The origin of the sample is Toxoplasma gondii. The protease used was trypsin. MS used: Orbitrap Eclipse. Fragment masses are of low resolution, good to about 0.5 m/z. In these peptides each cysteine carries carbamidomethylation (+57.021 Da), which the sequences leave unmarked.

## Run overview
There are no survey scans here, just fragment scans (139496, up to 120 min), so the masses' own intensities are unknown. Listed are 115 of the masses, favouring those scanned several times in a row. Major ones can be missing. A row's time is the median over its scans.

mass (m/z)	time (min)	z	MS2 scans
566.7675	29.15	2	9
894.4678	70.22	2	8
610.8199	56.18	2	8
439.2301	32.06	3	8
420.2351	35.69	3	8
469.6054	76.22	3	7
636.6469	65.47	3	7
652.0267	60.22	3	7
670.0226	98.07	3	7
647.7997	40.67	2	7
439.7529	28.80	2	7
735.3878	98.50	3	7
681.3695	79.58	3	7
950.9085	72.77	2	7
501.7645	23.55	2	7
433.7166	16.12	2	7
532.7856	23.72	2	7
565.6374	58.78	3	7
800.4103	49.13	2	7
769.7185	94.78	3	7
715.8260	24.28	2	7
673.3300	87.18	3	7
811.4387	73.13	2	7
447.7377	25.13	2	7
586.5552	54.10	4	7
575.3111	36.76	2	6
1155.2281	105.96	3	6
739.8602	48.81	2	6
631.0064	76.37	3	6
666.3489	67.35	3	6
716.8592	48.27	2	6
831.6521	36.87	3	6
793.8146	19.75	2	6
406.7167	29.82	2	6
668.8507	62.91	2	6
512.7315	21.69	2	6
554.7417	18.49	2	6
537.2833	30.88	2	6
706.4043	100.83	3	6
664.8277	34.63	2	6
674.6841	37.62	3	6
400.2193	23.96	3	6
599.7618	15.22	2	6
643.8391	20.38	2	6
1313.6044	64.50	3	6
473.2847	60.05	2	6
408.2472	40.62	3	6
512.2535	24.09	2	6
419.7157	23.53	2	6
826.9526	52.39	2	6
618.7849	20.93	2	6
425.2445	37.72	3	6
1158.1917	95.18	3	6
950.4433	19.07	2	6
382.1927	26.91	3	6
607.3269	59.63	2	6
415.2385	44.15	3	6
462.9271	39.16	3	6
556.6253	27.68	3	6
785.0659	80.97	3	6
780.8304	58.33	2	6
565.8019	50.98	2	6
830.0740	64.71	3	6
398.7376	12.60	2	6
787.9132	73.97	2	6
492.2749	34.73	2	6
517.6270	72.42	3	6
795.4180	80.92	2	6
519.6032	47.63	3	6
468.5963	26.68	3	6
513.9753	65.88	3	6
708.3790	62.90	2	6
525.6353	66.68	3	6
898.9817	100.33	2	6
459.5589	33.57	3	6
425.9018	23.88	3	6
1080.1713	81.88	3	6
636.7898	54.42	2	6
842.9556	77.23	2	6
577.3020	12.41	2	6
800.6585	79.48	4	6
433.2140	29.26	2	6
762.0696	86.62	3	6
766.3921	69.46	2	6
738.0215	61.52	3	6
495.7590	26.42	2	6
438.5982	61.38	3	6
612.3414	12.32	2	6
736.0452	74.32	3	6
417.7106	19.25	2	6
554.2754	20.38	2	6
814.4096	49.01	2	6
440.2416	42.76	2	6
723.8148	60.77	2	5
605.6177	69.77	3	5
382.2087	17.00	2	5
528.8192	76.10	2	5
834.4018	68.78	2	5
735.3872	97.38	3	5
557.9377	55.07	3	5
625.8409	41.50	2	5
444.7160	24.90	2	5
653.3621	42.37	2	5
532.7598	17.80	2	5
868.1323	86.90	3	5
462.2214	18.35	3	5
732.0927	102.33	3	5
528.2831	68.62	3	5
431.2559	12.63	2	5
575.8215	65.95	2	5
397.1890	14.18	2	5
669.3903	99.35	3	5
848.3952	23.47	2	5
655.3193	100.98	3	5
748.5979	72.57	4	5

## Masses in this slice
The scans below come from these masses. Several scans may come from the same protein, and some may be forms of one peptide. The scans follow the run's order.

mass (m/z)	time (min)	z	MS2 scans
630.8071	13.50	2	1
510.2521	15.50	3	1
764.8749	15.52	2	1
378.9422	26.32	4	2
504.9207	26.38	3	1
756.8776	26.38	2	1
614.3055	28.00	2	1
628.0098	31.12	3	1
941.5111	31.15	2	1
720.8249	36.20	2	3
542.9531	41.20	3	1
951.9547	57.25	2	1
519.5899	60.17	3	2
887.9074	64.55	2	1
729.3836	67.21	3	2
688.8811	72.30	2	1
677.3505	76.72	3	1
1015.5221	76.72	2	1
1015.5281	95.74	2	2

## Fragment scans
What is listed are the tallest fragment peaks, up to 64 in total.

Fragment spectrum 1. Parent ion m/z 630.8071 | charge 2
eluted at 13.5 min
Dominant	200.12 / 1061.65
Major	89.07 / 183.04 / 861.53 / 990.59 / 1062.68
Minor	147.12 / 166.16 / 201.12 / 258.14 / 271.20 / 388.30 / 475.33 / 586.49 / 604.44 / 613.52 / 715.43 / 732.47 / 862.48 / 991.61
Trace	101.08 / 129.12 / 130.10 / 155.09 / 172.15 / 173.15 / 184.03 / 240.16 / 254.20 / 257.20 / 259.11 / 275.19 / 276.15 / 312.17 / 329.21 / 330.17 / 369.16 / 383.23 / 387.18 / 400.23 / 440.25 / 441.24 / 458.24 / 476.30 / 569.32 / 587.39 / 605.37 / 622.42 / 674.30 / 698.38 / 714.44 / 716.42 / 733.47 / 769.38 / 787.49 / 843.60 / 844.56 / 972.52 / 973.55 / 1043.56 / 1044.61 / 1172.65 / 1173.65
Explained peaks: 129.12: y1-H2O, 147.12: y1, 172.15: a2, 183.04: b2-NH3, 200.12: b2, 254.20: b3-NH3, 257.20: y2-H2O, 258.14: y2-NH3, 271.20: b3, 275.19: y2, 383.23: b4-NH3, 388.30: y3, 400.23: b4, 458.24: y4-NH3, 475.33: y4, 476.30: y4 isotope, 586.49: y10-H2O 2+ or y5-H2O, 604.44: y5, 605.37: y5 isotope, 714.44: y6-H2O, 715.43: y6-NH3, 716.42: y6-NH3 isotope, 732.47: y6, 733.47: y6 isotope, 769.38: b7-NH3, 843.60: y7-H2O, 861.53: y7, 862.48: y7 isotope, 972.52: y8-H2O, 990.59: y8, 991.61: y8 isotope, 1043.56: y9-H2O, 1044.61: y9-NH3, 1061.65: y9, 1062.68: y9 isotope, 1172.65: y10-NH3, 1173.65: y10-NH3 isotope
Proposed peptide: AQAEEQESLQK - 0.99

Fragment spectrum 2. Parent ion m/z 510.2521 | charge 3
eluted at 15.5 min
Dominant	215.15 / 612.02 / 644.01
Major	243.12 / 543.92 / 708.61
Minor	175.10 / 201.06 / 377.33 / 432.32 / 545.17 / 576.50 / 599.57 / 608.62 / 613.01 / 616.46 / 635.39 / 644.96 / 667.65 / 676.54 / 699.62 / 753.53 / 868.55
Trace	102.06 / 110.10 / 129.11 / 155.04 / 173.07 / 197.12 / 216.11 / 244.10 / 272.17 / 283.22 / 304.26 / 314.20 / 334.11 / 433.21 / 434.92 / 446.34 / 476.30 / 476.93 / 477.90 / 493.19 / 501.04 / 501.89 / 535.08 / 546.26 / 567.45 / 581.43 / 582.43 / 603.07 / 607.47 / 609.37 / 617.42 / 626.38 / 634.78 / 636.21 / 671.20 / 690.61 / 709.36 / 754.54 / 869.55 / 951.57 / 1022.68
Explained peaks: 110.10: imm H, 175.10: y1, 215.15: a2, 243.12: b2, 304.26: y2, 314.20: b3, 377.33: y6 2+, 432.32: y3, 433.21: y3 isotope, 434.92: y7 2+, 543.92: y9 2+, 608.62: y10 2+, 616.46: y5, 617.42: y5 isotope, 644.01: y11 2+, 699.62: y12-H2O 2+, 708.61: y12 2+, 753.53: y6, 754.54: y6 isotope, 868.55: y7, 869.55: y7 isotope
Proposed peptide: LEAEAM[Oxidation]DHALKER - 0.99

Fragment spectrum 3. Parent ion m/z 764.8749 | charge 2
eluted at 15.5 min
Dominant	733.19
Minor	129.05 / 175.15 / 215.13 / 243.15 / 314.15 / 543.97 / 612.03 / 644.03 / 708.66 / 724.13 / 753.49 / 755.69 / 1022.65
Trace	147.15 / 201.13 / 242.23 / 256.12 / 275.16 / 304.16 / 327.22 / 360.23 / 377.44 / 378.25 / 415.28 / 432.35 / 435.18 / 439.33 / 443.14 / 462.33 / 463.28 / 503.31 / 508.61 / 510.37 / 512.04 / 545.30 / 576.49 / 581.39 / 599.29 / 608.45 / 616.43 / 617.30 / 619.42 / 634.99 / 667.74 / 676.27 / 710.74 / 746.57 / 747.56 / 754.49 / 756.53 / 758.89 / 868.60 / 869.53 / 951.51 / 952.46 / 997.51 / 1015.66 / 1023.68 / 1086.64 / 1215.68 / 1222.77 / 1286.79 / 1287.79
The same neutral mass as scan 2, at another charge and at about the same time. Shared peaks include that scan's y5, y6, y6 2+, y7, y9 2+, y10 2+, y11 2+ and y12 2+.
Explained peaks: 175.15: y1, 215.13: a2, 243.15: b2, 304.16: y2, 314.15: b3, 377.44: y6 2+, 432.35: y3, 443.14: b4, 543.97: y9 2+, 545.30: y4, 608.45: y10 2+, 616.43: y5, 617.30: y5 isotope, 644.03: y11 2+, 708.66: y12 2+, 753.49: y6, 754.49: y6 isotope, 755.69: p-H2O 2+, 868.60: y7, 869.53: y7 isotope, 997.51: y8-H2O, 1015.66: y8, 1086.64: y9, 1215.68: y10
Proposed peptide: LEAEAM[Oxidation]DHALKER - 0.99

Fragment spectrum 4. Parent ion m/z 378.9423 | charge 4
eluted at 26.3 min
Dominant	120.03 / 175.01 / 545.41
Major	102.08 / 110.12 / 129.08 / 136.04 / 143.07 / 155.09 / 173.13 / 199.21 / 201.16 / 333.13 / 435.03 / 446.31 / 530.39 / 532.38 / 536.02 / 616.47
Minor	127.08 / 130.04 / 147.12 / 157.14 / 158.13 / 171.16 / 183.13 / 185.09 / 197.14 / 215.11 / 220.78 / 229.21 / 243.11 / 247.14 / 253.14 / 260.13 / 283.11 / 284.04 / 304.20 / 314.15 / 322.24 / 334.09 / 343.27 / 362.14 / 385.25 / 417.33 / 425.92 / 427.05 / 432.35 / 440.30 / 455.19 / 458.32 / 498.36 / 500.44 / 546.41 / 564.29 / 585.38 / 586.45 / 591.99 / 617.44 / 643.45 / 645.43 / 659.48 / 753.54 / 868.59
Against scan 2, this peptide measures about 15.99 Da lighter. The peaks in common include scan 2's b3, y1, y2, y3, y5, y6, y7 and y7 2+. Moved by the same mass, divided by the ion's charge: that scan's y9 2+ to 536.02.
Explained peaks: 110.12: imm H, 157.14: y1-H2O, 175.01: y1, 215.11: a2, 243.11: b2, 304.20: y2, 314.15: b3, 432.35: y3, 435.03: y7 2+, 500.44: y8 2+, 536.02: y9 2+, 545.41: y4, 546.41: y4 isotope, 616.47: y5, 617.44: y5 isotope, 645.43: b6, 753.54: y6, 868.59: y7
Proposed peptide: LEAEAMDHALKER - 0.99

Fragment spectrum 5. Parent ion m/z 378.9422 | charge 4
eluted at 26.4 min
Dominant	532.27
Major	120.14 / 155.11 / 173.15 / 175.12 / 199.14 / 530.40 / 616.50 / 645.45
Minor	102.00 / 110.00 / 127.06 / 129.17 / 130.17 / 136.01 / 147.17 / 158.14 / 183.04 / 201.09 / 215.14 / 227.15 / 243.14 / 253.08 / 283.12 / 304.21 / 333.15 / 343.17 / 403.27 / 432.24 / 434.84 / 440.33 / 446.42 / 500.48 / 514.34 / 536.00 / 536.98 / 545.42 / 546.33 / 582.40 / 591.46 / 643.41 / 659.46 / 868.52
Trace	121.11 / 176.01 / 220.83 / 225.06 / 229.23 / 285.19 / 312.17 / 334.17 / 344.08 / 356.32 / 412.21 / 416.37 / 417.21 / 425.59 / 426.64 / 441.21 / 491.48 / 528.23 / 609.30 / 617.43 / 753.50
The same precursor as scan 4 and at about the same time. The peaks in common include that scan's y3, y4, y5, y6, y7, y7 2+, y8 2+ and y9 2+.
Explained peaks: 158.14: y1-NH3, 175.12: y1, 215.14: a2, 243.14: b2, 304.21: y2, 432.24: y3, 434.84: y7 2+, 440.33: b8-H2O 2+, 491.48: y8-H2O 2+, 500.48: y8 2+, 514.34: b5, 532.27: b10-H2O 2+, 536.00: y9 2+, 545.42: y4, 546.33: y4 isotope, 616.50: y5, 617.43: y5 isotope, 645.45: b6, 753.50: y6, 868.52: y7
Proposed peptide: LEAEAMDHALKER - 0.99

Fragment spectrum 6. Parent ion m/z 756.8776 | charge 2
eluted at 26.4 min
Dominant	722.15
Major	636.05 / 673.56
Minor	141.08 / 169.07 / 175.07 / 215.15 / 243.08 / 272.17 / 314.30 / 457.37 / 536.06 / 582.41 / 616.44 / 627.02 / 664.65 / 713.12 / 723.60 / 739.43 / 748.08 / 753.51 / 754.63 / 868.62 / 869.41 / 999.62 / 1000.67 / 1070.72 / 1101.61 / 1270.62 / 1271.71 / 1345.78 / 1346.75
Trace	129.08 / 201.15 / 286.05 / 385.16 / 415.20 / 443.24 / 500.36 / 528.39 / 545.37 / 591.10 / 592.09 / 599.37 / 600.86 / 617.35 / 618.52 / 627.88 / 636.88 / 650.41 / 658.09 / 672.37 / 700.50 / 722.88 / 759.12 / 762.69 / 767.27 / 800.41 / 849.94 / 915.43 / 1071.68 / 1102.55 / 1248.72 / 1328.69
The same neutral mass as scan 4, in a different charge state and at about the same time. Shared peaks include scan 4's b3, y1, y4, y5, y6, y7, y8 2+ and y9 2+.
Explained peaks: 175.07: y1, 215.15: a2, 243.08: b2, 314.30: b3, 443.24: b4, 500.36: y8 2+, 528.39: y4-NH3, 536.06: y9 2+, 545.37: y4, 599.37: y5-NH3, 616.44: y5, 636.05: y11 2+, 700.50: y12 2+, 748.08: p-H2O 2+, 753.51: y6, 754.63: y6 isotope, 868.62: y7, 999.62: y8, 1000.67: y8 isotope, 1070.72: y9, 1071.68: y9 isotope, 1270.62: y11
Proposed peptide: LEAEAMDHALKER - 0.99

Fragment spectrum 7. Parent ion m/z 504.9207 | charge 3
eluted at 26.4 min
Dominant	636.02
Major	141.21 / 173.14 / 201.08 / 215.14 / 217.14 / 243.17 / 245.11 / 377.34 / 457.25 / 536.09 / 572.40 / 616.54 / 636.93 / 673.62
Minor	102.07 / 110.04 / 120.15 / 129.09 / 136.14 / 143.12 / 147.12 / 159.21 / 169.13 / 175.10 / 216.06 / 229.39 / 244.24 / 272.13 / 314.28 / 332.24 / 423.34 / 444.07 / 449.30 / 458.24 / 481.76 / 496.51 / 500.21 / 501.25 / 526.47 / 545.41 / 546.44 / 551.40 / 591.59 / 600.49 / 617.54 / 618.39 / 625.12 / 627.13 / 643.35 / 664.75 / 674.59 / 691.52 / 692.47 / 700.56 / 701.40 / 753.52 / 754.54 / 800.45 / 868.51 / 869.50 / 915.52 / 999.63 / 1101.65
The same neutral mass as scan 4, in a different charge state and at about the same time. The peaks in common include scan 4's b3, y1, y4, y5, y6, y7, y8 2+ and y9 2+.
Explained peaks: 110.04: imm H, 175.10: y1, 215.14: a2, 243.17: b2, 314.28: b3, 377.34: y6 2+, 449.30: b8 2+, 500.21: y8 2+, 536.09: y9 2+, 545.41: y4, 600.49: y10 2+, 616.54: y5, 617.54: y5 isotope, 636.02: y11 2+, 700.56: y12 2+, 753.52: y6, 754.54: y6 isotope, 868.51: y7, 999.63: y8
Proposed peptide: LEAEAMDHALKER - 0.99

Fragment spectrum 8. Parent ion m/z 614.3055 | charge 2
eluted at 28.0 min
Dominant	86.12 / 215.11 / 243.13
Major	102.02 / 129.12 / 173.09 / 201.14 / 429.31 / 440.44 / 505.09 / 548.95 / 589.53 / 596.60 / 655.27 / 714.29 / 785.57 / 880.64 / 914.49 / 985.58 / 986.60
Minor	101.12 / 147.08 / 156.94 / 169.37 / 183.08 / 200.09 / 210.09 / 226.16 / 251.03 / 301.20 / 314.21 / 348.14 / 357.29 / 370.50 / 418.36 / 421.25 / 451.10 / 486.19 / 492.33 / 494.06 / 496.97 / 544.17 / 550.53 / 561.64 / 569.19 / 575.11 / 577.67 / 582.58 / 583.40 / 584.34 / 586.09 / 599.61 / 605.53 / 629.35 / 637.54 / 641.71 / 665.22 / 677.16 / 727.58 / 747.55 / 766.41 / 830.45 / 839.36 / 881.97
Compared with scan 4, this peptide measures about 285.14 Da lighter. The peaks in common include that scan's b2 and b3. Moved by the same mass: that scan's y3 to 147.08 (y1 here).
Explained peaks: 129.12: y1-H2O, 147.08: y1, 215.11: a2, 243.13: b2, 314.21: b3, 605.53: p-H2O 2+, 714.29: y6, 785.57: y7, 914.49: y8, 985.58: y9, 986.60: y9 isotope
Proposed peptide: LEAEAMDHALK - 0.85

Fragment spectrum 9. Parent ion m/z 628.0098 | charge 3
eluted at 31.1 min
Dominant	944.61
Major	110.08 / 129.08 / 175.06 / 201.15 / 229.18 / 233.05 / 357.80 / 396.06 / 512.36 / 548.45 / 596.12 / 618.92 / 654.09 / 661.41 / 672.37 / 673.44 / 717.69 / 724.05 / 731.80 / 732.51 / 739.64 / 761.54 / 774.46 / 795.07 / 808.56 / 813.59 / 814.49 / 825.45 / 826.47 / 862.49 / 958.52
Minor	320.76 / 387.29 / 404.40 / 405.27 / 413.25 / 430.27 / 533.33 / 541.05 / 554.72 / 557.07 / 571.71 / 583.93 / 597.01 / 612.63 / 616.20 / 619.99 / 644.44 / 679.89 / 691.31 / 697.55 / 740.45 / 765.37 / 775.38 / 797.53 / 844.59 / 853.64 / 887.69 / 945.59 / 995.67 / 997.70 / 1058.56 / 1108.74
Explained peaks: 129.08: y1-H2O or b2 2+, 320.76: b5 2+, 387.29: y3-NH3, 404.40: y3, 413.25: b7 2+, 512.36: b4, 533.33: y4, 554.72: b10 2+, 661.41: y5, 697.55: b6, 774.46: y6, 775.38: y6 isotope, 797.53: a7, 825.45: b7, 826.47: b7 isotope, 887.69: y7, 944.61: y8, 945.59: y8 isotope, 995.67: b9, 1108.74: b10
Proposed peptide: VRQQQGQLGLLQEQEK - 0.99

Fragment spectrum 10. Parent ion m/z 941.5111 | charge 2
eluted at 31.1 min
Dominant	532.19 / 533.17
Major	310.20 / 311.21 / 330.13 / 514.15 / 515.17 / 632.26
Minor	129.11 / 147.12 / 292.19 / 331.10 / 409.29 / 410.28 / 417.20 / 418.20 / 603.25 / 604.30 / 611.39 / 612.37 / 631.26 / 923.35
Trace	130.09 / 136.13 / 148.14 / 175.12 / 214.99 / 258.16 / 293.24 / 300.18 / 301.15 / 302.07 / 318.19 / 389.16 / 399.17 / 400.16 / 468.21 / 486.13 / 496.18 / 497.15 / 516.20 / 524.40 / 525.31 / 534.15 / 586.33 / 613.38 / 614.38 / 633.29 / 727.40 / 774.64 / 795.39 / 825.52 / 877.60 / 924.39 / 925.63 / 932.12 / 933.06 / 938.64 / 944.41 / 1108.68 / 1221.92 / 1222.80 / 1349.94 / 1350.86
Same neutral mass as scan 9, at another charge and at about the same time. Recurring here: scan 9's b7, b10, y4, y6 and y8.
Explained peaks: 129.11: y1-H2O, 147.12: y1, 258.16: y2-H2O, 515.17: y4-H2O, 533.17: y4, 534.15: y4 isotope, 611.39: b11 2+, 612.37: a5, 774.64: y6, 825.52: b7, 938.64: b8, 944.41: y8, 1108.68: b10, 1349.94: b12, 1350.86: b12 isotope
Proposed peptide: VRQQQGQLGLLQEQEK - 0.90

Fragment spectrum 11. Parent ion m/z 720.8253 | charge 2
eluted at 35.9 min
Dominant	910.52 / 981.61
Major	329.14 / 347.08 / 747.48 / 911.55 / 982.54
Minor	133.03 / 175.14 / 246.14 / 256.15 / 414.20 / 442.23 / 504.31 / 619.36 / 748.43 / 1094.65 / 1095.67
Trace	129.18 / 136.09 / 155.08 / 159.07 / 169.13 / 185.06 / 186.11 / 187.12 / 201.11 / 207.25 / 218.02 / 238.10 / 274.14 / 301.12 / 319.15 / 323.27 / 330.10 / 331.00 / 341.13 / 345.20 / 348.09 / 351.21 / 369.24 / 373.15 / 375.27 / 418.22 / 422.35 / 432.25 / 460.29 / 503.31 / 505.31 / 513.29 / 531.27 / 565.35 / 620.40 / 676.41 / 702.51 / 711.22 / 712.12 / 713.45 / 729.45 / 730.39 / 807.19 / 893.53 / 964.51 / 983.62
Explained peaks: 136.09: imm Y, 159.07: a2, 169.13: b2-H2O, 175.14: y1, 187.12: b2, 319.15: a3, 329.14: b3-H2O, 347.08: b3, 375.27: y3, 432.25: a4, 442.23: b4-H2O, 460.29: b4, 503.31: a5, 504.31: y4, 505.31: y4 isotope, 513.29: b5-H2O, 531.27: b5, 619.36: y5, 620.40: y5 isotope, 676.41: b6-H2O, 729.45: y6-H2O, 747.48: y6, 748.43: y6 isotope, 893.53: y7-NH3, 910.52: y7, 911.55: y7 isotope, 964.51: y8-NH3, 981.61: y8, 982.54: y8 isotope, 1094.65: y9, 1095.67: y9 isotope
Proposed peptide: EGCIAYQDESIR - 0.99

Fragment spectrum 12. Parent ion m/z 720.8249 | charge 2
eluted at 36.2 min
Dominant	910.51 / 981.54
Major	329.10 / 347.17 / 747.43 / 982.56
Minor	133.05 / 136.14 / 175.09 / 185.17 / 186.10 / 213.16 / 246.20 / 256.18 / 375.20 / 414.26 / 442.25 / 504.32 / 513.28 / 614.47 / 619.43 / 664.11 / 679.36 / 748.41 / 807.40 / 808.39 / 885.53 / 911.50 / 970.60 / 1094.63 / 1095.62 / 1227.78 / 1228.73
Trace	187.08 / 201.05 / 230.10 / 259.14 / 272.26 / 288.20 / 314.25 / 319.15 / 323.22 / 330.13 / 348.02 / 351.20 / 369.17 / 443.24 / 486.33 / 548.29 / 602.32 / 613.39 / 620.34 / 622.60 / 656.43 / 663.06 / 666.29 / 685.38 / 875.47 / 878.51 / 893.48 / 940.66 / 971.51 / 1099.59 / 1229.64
The same precursor as scan 11 and at about the same time. Shared peaks include that scan's y1, y3, y4, y5, y6, y7, y8 and y9.
Explained peaks: 136.14: imm Y, 175.09: y1, 288.20: y2, 319.15: a3, 329.10: b3-H2O, 347.17: b3, 375.20: y3, 442.25: b4-H2O, 486.33: y4-H2O, 504.32: y4, 513.28: b5-H2O, 602.32: y5-NH3, 619.43: y5, 620.34: y5 isotope, 656.43: y11 2+, 666.29: a6, 747.43: y6, 748.41: y6 isotope, 893.48: y7-NH3, 910.51: y7, 911.50: y7 isotope, 981.54: y8, 982.56: y8 isotope, 1094.63: y9, 1095.62: y9 isotope
Proposed peptide: EGCIAYQDESIR - 0.99

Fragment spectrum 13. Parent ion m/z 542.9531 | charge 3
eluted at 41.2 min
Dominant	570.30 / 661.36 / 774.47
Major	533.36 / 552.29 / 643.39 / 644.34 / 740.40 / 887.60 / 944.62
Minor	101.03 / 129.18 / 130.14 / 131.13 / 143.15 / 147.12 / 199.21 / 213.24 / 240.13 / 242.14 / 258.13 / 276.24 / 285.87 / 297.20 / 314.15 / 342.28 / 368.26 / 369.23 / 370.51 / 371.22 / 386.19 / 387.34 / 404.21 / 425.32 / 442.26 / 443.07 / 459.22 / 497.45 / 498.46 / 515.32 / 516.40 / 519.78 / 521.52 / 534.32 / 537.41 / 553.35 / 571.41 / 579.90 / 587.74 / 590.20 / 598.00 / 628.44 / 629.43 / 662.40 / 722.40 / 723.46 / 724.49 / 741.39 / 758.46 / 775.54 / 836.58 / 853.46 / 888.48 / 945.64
Relative to scan 9, this peptide measures about 255.17 Da lighter. Shared peaks include scan 9's y3, y4, y5, y6, y7 and y8. Shifted by that mass: that scan's b6 to 442.26 (b4 here), b7 to 570.30 (b5 here), b9 to 740.40 (b7 here), b10 to 853.46 (b8 here).
Explained peaks: 129.18: y1-H2O or b2 2+, 147.12: y1, 240.13: b2-NH3, 276.24: y2, 368.26: b3-NH3, 404.21: y3, 442.26: b4, 515.32: y4-H2O, 533.36: y4, 534.32: y4 isotope, 552.29: b5-H2O, 570.30: b5, 571.41: b5 isotope, 643.39: y5-H2O, 644.34: y5-NH3, 661.36: y5, 662.40: y5 isotope, 722.40: b7-H2O, 740.40: b7, 741.39: b7 isotope, 774.47: y6, 775.54: y6 isotope, 853.46: b8, 887.60: y7, 888.48: y7 isotope, 944.62: y8, 945.64: y8 isotope
Proposed peptide: QQQGQLGLLQEQEK - 0.99

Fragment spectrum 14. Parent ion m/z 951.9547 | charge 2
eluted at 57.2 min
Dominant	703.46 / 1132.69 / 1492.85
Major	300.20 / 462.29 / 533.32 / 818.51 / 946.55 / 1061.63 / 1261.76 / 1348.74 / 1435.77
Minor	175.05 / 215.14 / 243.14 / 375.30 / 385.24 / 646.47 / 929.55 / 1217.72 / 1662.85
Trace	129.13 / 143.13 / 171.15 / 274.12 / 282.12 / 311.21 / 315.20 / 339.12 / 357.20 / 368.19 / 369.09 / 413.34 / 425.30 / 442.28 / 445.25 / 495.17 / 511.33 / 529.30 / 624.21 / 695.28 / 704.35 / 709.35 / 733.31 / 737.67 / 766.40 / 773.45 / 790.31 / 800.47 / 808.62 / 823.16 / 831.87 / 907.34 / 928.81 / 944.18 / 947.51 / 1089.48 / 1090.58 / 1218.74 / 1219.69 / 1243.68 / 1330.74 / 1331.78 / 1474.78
Explained peaks: 175.05: y1, 311.21: b3-H2O, 375.30: y3-H2O, 646.47: b11-H2O 2+, 695.28: y6, 766.40: y7, 929.55: y8, 1089.48: y9, 1217.72: y10, 1218.74: y10 isotope, 1330.74: y11, 1331.78: y11 isotope, 1492.85: b13-H2O
Proposed peptide: KLSEDLQCYATSNAFR - 0.90

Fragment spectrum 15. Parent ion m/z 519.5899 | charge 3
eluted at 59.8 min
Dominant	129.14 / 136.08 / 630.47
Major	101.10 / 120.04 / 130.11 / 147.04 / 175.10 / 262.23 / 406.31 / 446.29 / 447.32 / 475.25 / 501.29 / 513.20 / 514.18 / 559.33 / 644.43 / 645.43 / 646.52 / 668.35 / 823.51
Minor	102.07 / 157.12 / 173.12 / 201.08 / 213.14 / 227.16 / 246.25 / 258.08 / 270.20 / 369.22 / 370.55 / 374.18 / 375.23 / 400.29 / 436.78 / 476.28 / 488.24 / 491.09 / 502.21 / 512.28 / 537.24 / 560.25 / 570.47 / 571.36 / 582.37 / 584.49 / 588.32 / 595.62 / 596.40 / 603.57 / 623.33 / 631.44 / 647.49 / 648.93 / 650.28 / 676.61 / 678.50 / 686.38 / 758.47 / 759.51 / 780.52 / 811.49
Explained peaks: 101.10: a1, 157.12: y1-H2O, 175.10: y1, 246.25: y2, 258.08: b2, 375.23: y3, 400.29: b7 2+, 446.29: y4, 559.33: y5, 630.47: y6, 631.44: y6 isotope, 650.28: y12 2+, 686.38: b6, 758.47: y7
Proposed peptide: QEPDESLQALAEAR - 0.99

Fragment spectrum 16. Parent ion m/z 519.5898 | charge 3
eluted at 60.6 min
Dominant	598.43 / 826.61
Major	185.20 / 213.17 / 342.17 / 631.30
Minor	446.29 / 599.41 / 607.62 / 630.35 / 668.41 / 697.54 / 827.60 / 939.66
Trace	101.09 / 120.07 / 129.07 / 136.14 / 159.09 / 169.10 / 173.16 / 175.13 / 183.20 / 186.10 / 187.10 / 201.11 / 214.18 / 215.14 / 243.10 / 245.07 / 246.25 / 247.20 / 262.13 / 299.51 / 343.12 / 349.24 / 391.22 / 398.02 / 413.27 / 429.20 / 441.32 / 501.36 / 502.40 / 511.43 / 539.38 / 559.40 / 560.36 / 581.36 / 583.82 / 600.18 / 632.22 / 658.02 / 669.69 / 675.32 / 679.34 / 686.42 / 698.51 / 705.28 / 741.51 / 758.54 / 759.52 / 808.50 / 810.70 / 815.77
Same precursor as scan 15. Recurring here: that scan's b6, y1, y2, y4, y5, y6 and y7.
Explained peaks: 101.09: a1, 175.13: y1, 246.25: y2, 446.29: y4, 559.40: y5, 560.36: y5 isotope, 581.36: b5-H2O, 630.35: y6, 668.41: b6-H2O, 686.42: b6, 758.54: y7
Proposed peptide: QEPDESLQALAEAR - 0.90

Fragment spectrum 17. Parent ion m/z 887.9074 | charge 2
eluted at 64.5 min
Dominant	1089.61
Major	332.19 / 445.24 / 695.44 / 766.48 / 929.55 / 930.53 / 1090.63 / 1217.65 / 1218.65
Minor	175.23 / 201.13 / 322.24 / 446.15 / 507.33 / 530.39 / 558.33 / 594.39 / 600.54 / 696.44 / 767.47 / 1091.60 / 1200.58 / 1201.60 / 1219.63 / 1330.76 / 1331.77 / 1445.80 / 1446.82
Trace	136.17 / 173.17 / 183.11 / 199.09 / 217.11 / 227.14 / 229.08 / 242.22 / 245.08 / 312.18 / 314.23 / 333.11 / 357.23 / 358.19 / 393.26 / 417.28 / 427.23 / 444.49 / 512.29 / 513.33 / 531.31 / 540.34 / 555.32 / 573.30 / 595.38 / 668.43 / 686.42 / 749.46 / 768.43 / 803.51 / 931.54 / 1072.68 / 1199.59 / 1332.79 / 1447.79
Against scan 14, this peptide measures about 128.09 Da lighter. Recurring here: scan 14's y1, y6, y7, y8, y9, y10 and y11.
Explained peaks: 136.17: imm Y, 173.17: a2, 175.23: y1, 183.11: b2-H2O, 201.13: b2, 312.18: b3-H2O, 322.24: y2, 393.26: y3, 417.28: a4, 427.23: b4-H2O, 445.24: b4, 446.15: b4 isotope, 507.33: y4, 530.39: a5, 540.34: b5-H2O, 558.33: b5, 594.39: y5, 595.38: y5 isotope, 600.54: y10-H2O 2+, 668.43: b6-H2O, 686.42: b6, 695.44: y6, 696.44: y6 isotope, 749.46: y7-NH3, 766.48: y7, 767.47: y7 isotope, 929.55: y8, 930.53: y8 isotope, 1072.68: y9-NH3, 1089.61: y9, 1090.63: y9 isotope, 1199.59: y10-H2O, 1200.58: y10-NH3, 1201.60: y10-NH3 isotope, 1217.65: y10, 1218.65: y10 isotope, 1330.76: y11, 1445.80: y12, 1446.82: y12 isotope
Proposed peptide: LSEDLQCYATSNAFR - 0.99

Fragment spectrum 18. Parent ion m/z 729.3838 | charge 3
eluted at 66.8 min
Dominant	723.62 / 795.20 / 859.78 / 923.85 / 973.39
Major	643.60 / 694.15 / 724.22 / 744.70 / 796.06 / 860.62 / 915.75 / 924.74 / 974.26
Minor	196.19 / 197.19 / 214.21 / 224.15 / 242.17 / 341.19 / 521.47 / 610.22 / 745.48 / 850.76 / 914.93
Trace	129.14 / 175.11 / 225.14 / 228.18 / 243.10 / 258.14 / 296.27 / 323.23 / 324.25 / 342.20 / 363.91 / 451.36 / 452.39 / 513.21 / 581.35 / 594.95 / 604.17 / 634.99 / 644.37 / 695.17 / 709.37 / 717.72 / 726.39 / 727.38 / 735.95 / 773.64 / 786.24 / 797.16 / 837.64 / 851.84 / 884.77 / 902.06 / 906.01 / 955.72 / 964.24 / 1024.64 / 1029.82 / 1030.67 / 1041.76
Explained peaks: 175.11: y1, 214.21: a2, 224.15: b2-H2O, 242.17: b2, 258.14: y4 2+, 323.23: b3-H2O, 324.25: b3-NH3, 341.19: b3, 363.91: y6 2+, 521.47: y9 2+, 581.35: b5-NH3, 594.95: y10 2+, 643.60: y11 2+, 694.15: y12 2+, 709.37: y6-NH3, 723.62: p-H2O 3+, 726.39: y6, 744.70: y13 2+, 795.20: y14 2+, 850.76: y15-H2O 2+ or y15-NH3 2+, 859.78: y15 2+, 914.93: y16-NH3 2+ or y16-H2O 2+, 923.85: y16 2+, 973.39: y17 2+, 1029.82: y18 2+, 1041.76: y9
Proposed peptide: QLVQETTTPFPFAPNPSRR - 0.99

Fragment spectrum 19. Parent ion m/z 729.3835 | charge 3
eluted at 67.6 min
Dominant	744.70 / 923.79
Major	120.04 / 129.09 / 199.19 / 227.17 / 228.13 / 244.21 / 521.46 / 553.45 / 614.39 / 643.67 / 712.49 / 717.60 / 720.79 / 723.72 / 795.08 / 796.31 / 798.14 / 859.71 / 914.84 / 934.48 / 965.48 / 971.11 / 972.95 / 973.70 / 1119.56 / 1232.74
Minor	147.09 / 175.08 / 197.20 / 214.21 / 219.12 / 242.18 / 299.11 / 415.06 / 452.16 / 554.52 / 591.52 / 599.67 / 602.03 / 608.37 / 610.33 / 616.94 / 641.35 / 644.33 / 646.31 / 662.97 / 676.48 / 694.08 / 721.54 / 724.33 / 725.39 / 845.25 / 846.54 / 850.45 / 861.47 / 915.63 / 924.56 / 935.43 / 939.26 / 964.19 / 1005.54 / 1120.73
Same precursor as scan 18. The peaks in common include that scan's y9 2+, y11 2+, y12 2+, y13 2+, y14 2+, y15 2+, y16 2+ and y17 2+.
Explained peaks: 120.04: imm F, 175.08: y1, 214.21: a2, 242.18: b2, 452.16: b4-NH3, 521.46: y9 2+, 643.67: y11 2+, 694.08: y12 2+, 723.72: p-H2O 3+, 744.70: y13 2+, 795.08: y14 2+, 850.45: y15-H2O 2+, 859.71: y15 2+, 923.79: y16 2+, 964.19: y17-H2O 2+, 972.95: y17 2+
Proposed peptide: QLVQETTTPFPFAPNPSRR - 0.99

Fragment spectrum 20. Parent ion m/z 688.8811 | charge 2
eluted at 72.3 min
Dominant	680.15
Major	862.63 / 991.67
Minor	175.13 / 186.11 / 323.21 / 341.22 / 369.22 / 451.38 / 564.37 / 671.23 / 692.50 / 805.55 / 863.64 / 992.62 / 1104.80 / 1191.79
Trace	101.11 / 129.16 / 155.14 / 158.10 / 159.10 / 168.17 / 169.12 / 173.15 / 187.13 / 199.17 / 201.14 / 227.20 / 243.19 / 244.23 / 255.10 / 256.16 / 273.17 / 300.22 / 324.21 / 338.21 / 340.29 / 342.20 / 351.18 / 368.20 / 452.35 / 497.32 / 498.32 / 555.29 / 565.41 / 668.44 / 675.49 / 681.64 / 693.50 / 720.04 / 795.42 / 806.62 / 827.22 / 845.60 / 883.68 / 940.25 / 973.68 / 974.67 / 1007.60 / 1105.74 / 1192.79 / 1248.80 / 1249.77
Explained peaks: 101.11: a1, 168.17: b2-H2O, 175.13: y1, 186.11: b2, 255.10: b3-H2O, 273.17: b3, 338.21: y2, 368.20: b4-H2O, 369.22: b4-NH3, 451.38: y3, 452.35: y3 isotope, 497.32: b5-H2O, 498.32: b5-NH3, 555.29: b6-NH3, 564.37: y4, 565.41: y4 isotope, 668.44: b7-NH3, 675.49: y5-NH3, 680.15: p-H2O 2+, 692.50: y5, 693.50: y5 isotope, 795.42: b8-H2O, 805.55: y6, 806.62: y6 isotope, 845.60: y7-NH3, 862.63: y7, 863.64: y7 isotope, 973.68: y8-H2O, 991.67: y8, 992.62: y8 isotope, 1104.80: y9, 1105.74: y9 isotope, 1191.79: y10, 1192.79: y10 isotope, 1248.80: y11, 1249.77: y11 isotope
Proposed peptide: QGSIEGLQILYR - 0.99

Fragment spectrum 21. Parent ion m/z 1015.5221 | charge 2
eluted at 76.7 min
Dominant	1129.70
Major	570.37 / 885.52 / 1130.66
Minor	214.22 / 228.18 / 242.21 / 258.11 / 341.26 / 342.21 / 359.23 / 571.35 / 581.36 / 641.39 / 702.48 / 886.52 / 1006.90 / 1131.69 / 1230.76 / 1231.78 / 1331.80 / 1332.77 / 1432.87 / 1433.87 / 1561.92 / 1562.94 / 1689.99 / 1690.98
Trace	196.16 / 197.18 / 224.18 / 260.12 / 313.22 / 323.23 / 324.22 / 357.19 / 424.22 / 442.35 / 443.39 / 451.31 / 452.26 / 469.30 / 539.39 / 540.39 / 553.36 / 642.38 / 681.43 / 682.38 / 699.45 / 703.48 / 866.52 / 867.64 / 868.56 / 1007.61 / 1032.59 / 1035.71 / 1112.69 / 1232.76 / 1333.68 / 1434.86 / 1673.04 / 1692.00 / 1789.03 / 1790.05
Compared with scan 18, this peptide measures about 156.10 Da lighter. The peaks in common include scan 18's b2. Moved by the same mass: scan 18's y6 to 570.37 (y5 here), y9 to 885.52 (y8 here).
Explained peaks: 214.22: a2, 224.18: b2-H2O, 242.21: b2, 313.22: a3, 323.23: b3-H2O, 324.22: b3-NH3, 341.26: b3 or y3-H2O, 359.23: y3, 451.31: b4-H2O, 452.26: b4-NH3, 469.30: b4, 553.36: y5-NH3, 570.37: y5, 571.35: y5 isotope, 581.36: b5-NH3, 641.39: y6, 681.43: b6-H2O, 682.38: b6-NH3, 699.45: b6, 867.64: y8-H2O, 885.52: y8, 886.52: y8 isotope, 1006.90: p-H2O 2+, 1032.59: y9, 1112.69: y10-NH3, 1129.70: y10, 1130.66: y10 isotope, 1230.76: y11, 1231.78: y11 isotope, 1331.80: y12, 1332.77: y12 isotope, 1432.87: y13, 1433.87: y13 isotope, 1561.92: y14, 1562.94: y14 isotope, 1673.04: y15-NH3, 1689.99: y15, 1690.98: y15 isotope, 1789.03: y16, 1790.05: y16 isotope
Proposed peptide: QLVQETTTPFPFAPNPSR - 0.99

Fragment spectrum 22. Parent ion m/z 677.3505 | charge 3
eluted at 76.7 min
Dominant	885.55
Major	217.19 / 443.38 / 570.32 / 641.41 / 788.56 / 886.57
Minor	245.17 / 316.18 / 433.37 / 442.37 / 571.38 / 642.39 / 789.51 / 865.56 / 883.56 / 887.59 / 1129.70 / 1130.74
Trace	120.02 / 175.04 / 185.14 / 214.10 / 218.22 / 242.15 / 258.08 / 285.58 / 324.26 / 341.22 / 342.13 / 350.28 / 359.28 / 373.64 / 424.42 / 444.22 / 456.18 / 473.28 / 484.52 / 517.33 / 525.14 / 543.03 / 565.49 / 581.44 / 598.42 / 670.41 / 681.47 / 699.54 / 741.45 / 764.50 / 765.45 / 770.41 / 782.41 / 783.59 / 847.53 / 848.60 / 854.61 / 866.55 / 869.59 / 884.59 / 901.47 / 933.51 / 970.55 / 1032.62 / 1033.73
Same neutral mass as scan 21, in a different charge state and at about the same time. The peaks in common include scan 21's b2, b6, y3, y5, y6, y8, y9 and y10.
Explained peaks: 120.02: imm F, 242.15: b2, 245.17: y2-NH3, 324.26: b3-NH3, 341.22: b3 or y3-H2O, 359.28: y3, 443.38: y8 2+, 473.28: y4, 565.49: y10 2+, 570.32: y5, 571.38: y5 isotope, 581.44: b5-NH3, 598.42: b5, 641.41: y6, 642.39: y6 isotope, 681.47: b6-H2O, 699.54: b6, 782.41: b7-H2O, 788.56: y7, 789.51: y7 isotope, 883.56: b8-H2O, 885.55: y8, 886.57: y8 isotope, 901.47: b8, 1032.62: y9, 1033.73: y9 isotope, 1129.70: y10, 1130.74: y10 isotope
Proposed peptide: QLVQETTTPFPFAPNPSR - 0.99

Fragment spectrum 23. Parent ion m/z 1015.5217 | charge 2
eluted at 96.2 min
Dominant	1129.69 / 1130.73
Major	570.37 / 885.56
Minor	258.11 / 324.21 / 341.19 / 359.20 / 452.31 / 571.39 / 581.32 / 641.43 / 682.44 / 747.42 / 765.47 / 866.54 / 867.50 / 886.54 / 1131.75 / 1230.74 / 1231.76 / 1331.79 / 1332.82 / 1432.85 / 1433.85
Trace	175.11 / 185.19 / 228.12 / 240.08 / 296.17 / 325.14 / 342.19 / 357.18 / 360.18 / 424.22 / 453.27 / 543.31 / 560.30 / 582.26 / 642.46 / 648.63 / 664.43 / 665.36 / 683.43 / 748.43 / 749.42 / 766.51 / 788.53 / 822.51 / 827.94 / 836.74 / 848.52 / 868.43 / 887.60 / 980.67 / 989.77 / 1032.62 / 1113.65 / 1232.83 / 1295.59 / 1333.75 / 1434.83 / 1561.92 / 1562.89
Same precursor as scan 21, but 19 min later. The peaks in common include scan 21's y6, y8, y9, y10, y11, y12, y13 and y14.
Explained peaks: 175.11: y1, 324.21: b3-NH3, 341.19: b3 or y3-H2O, 359.20: y3, 360.18: y3 isotope, 452.31: b4-NH3, 453.27: b4-NH3 isotope, 570.37: y5, 571.39: y5 isotope, 581.32: b5-NH3, 582.26: b5-NH3 isotope, 641.43: y6, 642.46: y6 isotope, 682.44: b6-NH3, 683.43: b6-NH3 isotope, 788.53: y7, 885.56: y8, 886.54: y8 isotope, 980.67: b9-H2O, 1032.62: y9, 1129.69: y10, 1130.73: y10 isotope, 1230.74: y11, 1231.76: y11 isotope, 1331.79: y12, 1332.82: y12 isotope, 1432.85: y13, 1433.85: y13 isotope, 1561.92: y14
Proposed peptide: QLVQETTTPFPFAPNPSR - 0.99

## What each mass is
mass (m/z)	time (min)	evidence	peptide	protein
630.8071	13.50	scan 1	AQAEEQESLQK	Uncharacterized protein (A0A7J6K6Q1)
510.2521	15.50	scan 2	LEAEAM[Oxidation]DHALKER	Uncharacterized protein (A0A7J6K6Q1)
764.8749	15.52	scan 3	LEAEAM[Oxidation]DHALKER	Uncharacterized protein (A0A7J6K6Q1)
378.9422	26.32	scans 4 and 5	LEAEAMDHALKER	Uncharacterized protein (A0A7J6K6Q1)
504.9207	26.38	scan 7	LEAEAMDHALKER	Uncharacterized protein (A0A7J6K6Q1)
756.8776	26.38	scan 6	LEAEAMDHALKER	Uncharacterized protein (A0A7J6K6Q1)
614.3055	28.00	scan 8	LEAEAMDHALK	Uncharacterized protein (A0A7J6K6Q1)
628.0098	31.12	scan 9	VRQQQGQLGLLQEQEK	Uncharacterized protein (A0A7J6K6Q1)
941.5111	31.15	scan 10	VRQQQGQLGLLQEQEK	Uncharacterized protein (A0A7J6K6Q1)
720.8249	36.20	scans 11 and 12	EGCIAYQDESIR	Uncharacterized protein (A0A7J6K6Q1)
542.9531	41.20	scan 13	QQQGQLGLLQEQEK	Uncharacterized protein (A0A7J6K6Q1)
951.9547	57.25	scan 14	KLSEDLQCYATSNAFR	Uncharacterized protein (A0A7J6K6Q1)
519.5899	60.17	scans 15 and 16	QEPDESLQALAEAR	Uncharacterized protein (A0A7J6K6Q1)
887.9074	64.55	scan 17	LSEDLQCYATSNAFR	Uncharacterized protein (A0A7J6K6Q1)
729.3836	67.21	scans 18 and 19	QLVQETTTPFPFAPNPSRR	Uncharacterized protein (A0A7J6K6Q1)
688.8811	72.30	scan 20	QGSIEGLQILYR	Uncharacterized protein (A0A7J6K6Q1)
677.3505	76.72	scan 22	QLVQETTTPFPFAPNPSR	Uncharacterized protein (A0A7J6K6Q1)
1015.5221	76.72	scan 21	QLVQETTTPFPFAPNPSR	Uncharacterized protein (A0A7J6K6Q1)
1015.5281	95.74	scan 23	QLVQETTTPFPFAPNPSR	Uncharacterized protein (A0A7J6K6Q1)

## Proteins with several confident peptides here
- Scans 1, 2, 3, 4, 5, 6, 7, 8, 9, 10, 11, 12, 13, 14, 15, 16, 17, 18, 19, 20, 21, 22 and 23: 12 peptides of Uncharacterized protein (TGRH88_028020, A0A7J6K6Q1). These scans cover residues 546-559, 584-595, 603-618, 640-651, 841-856, 860-870, 876-888 and 895-913 of its 2595 residues.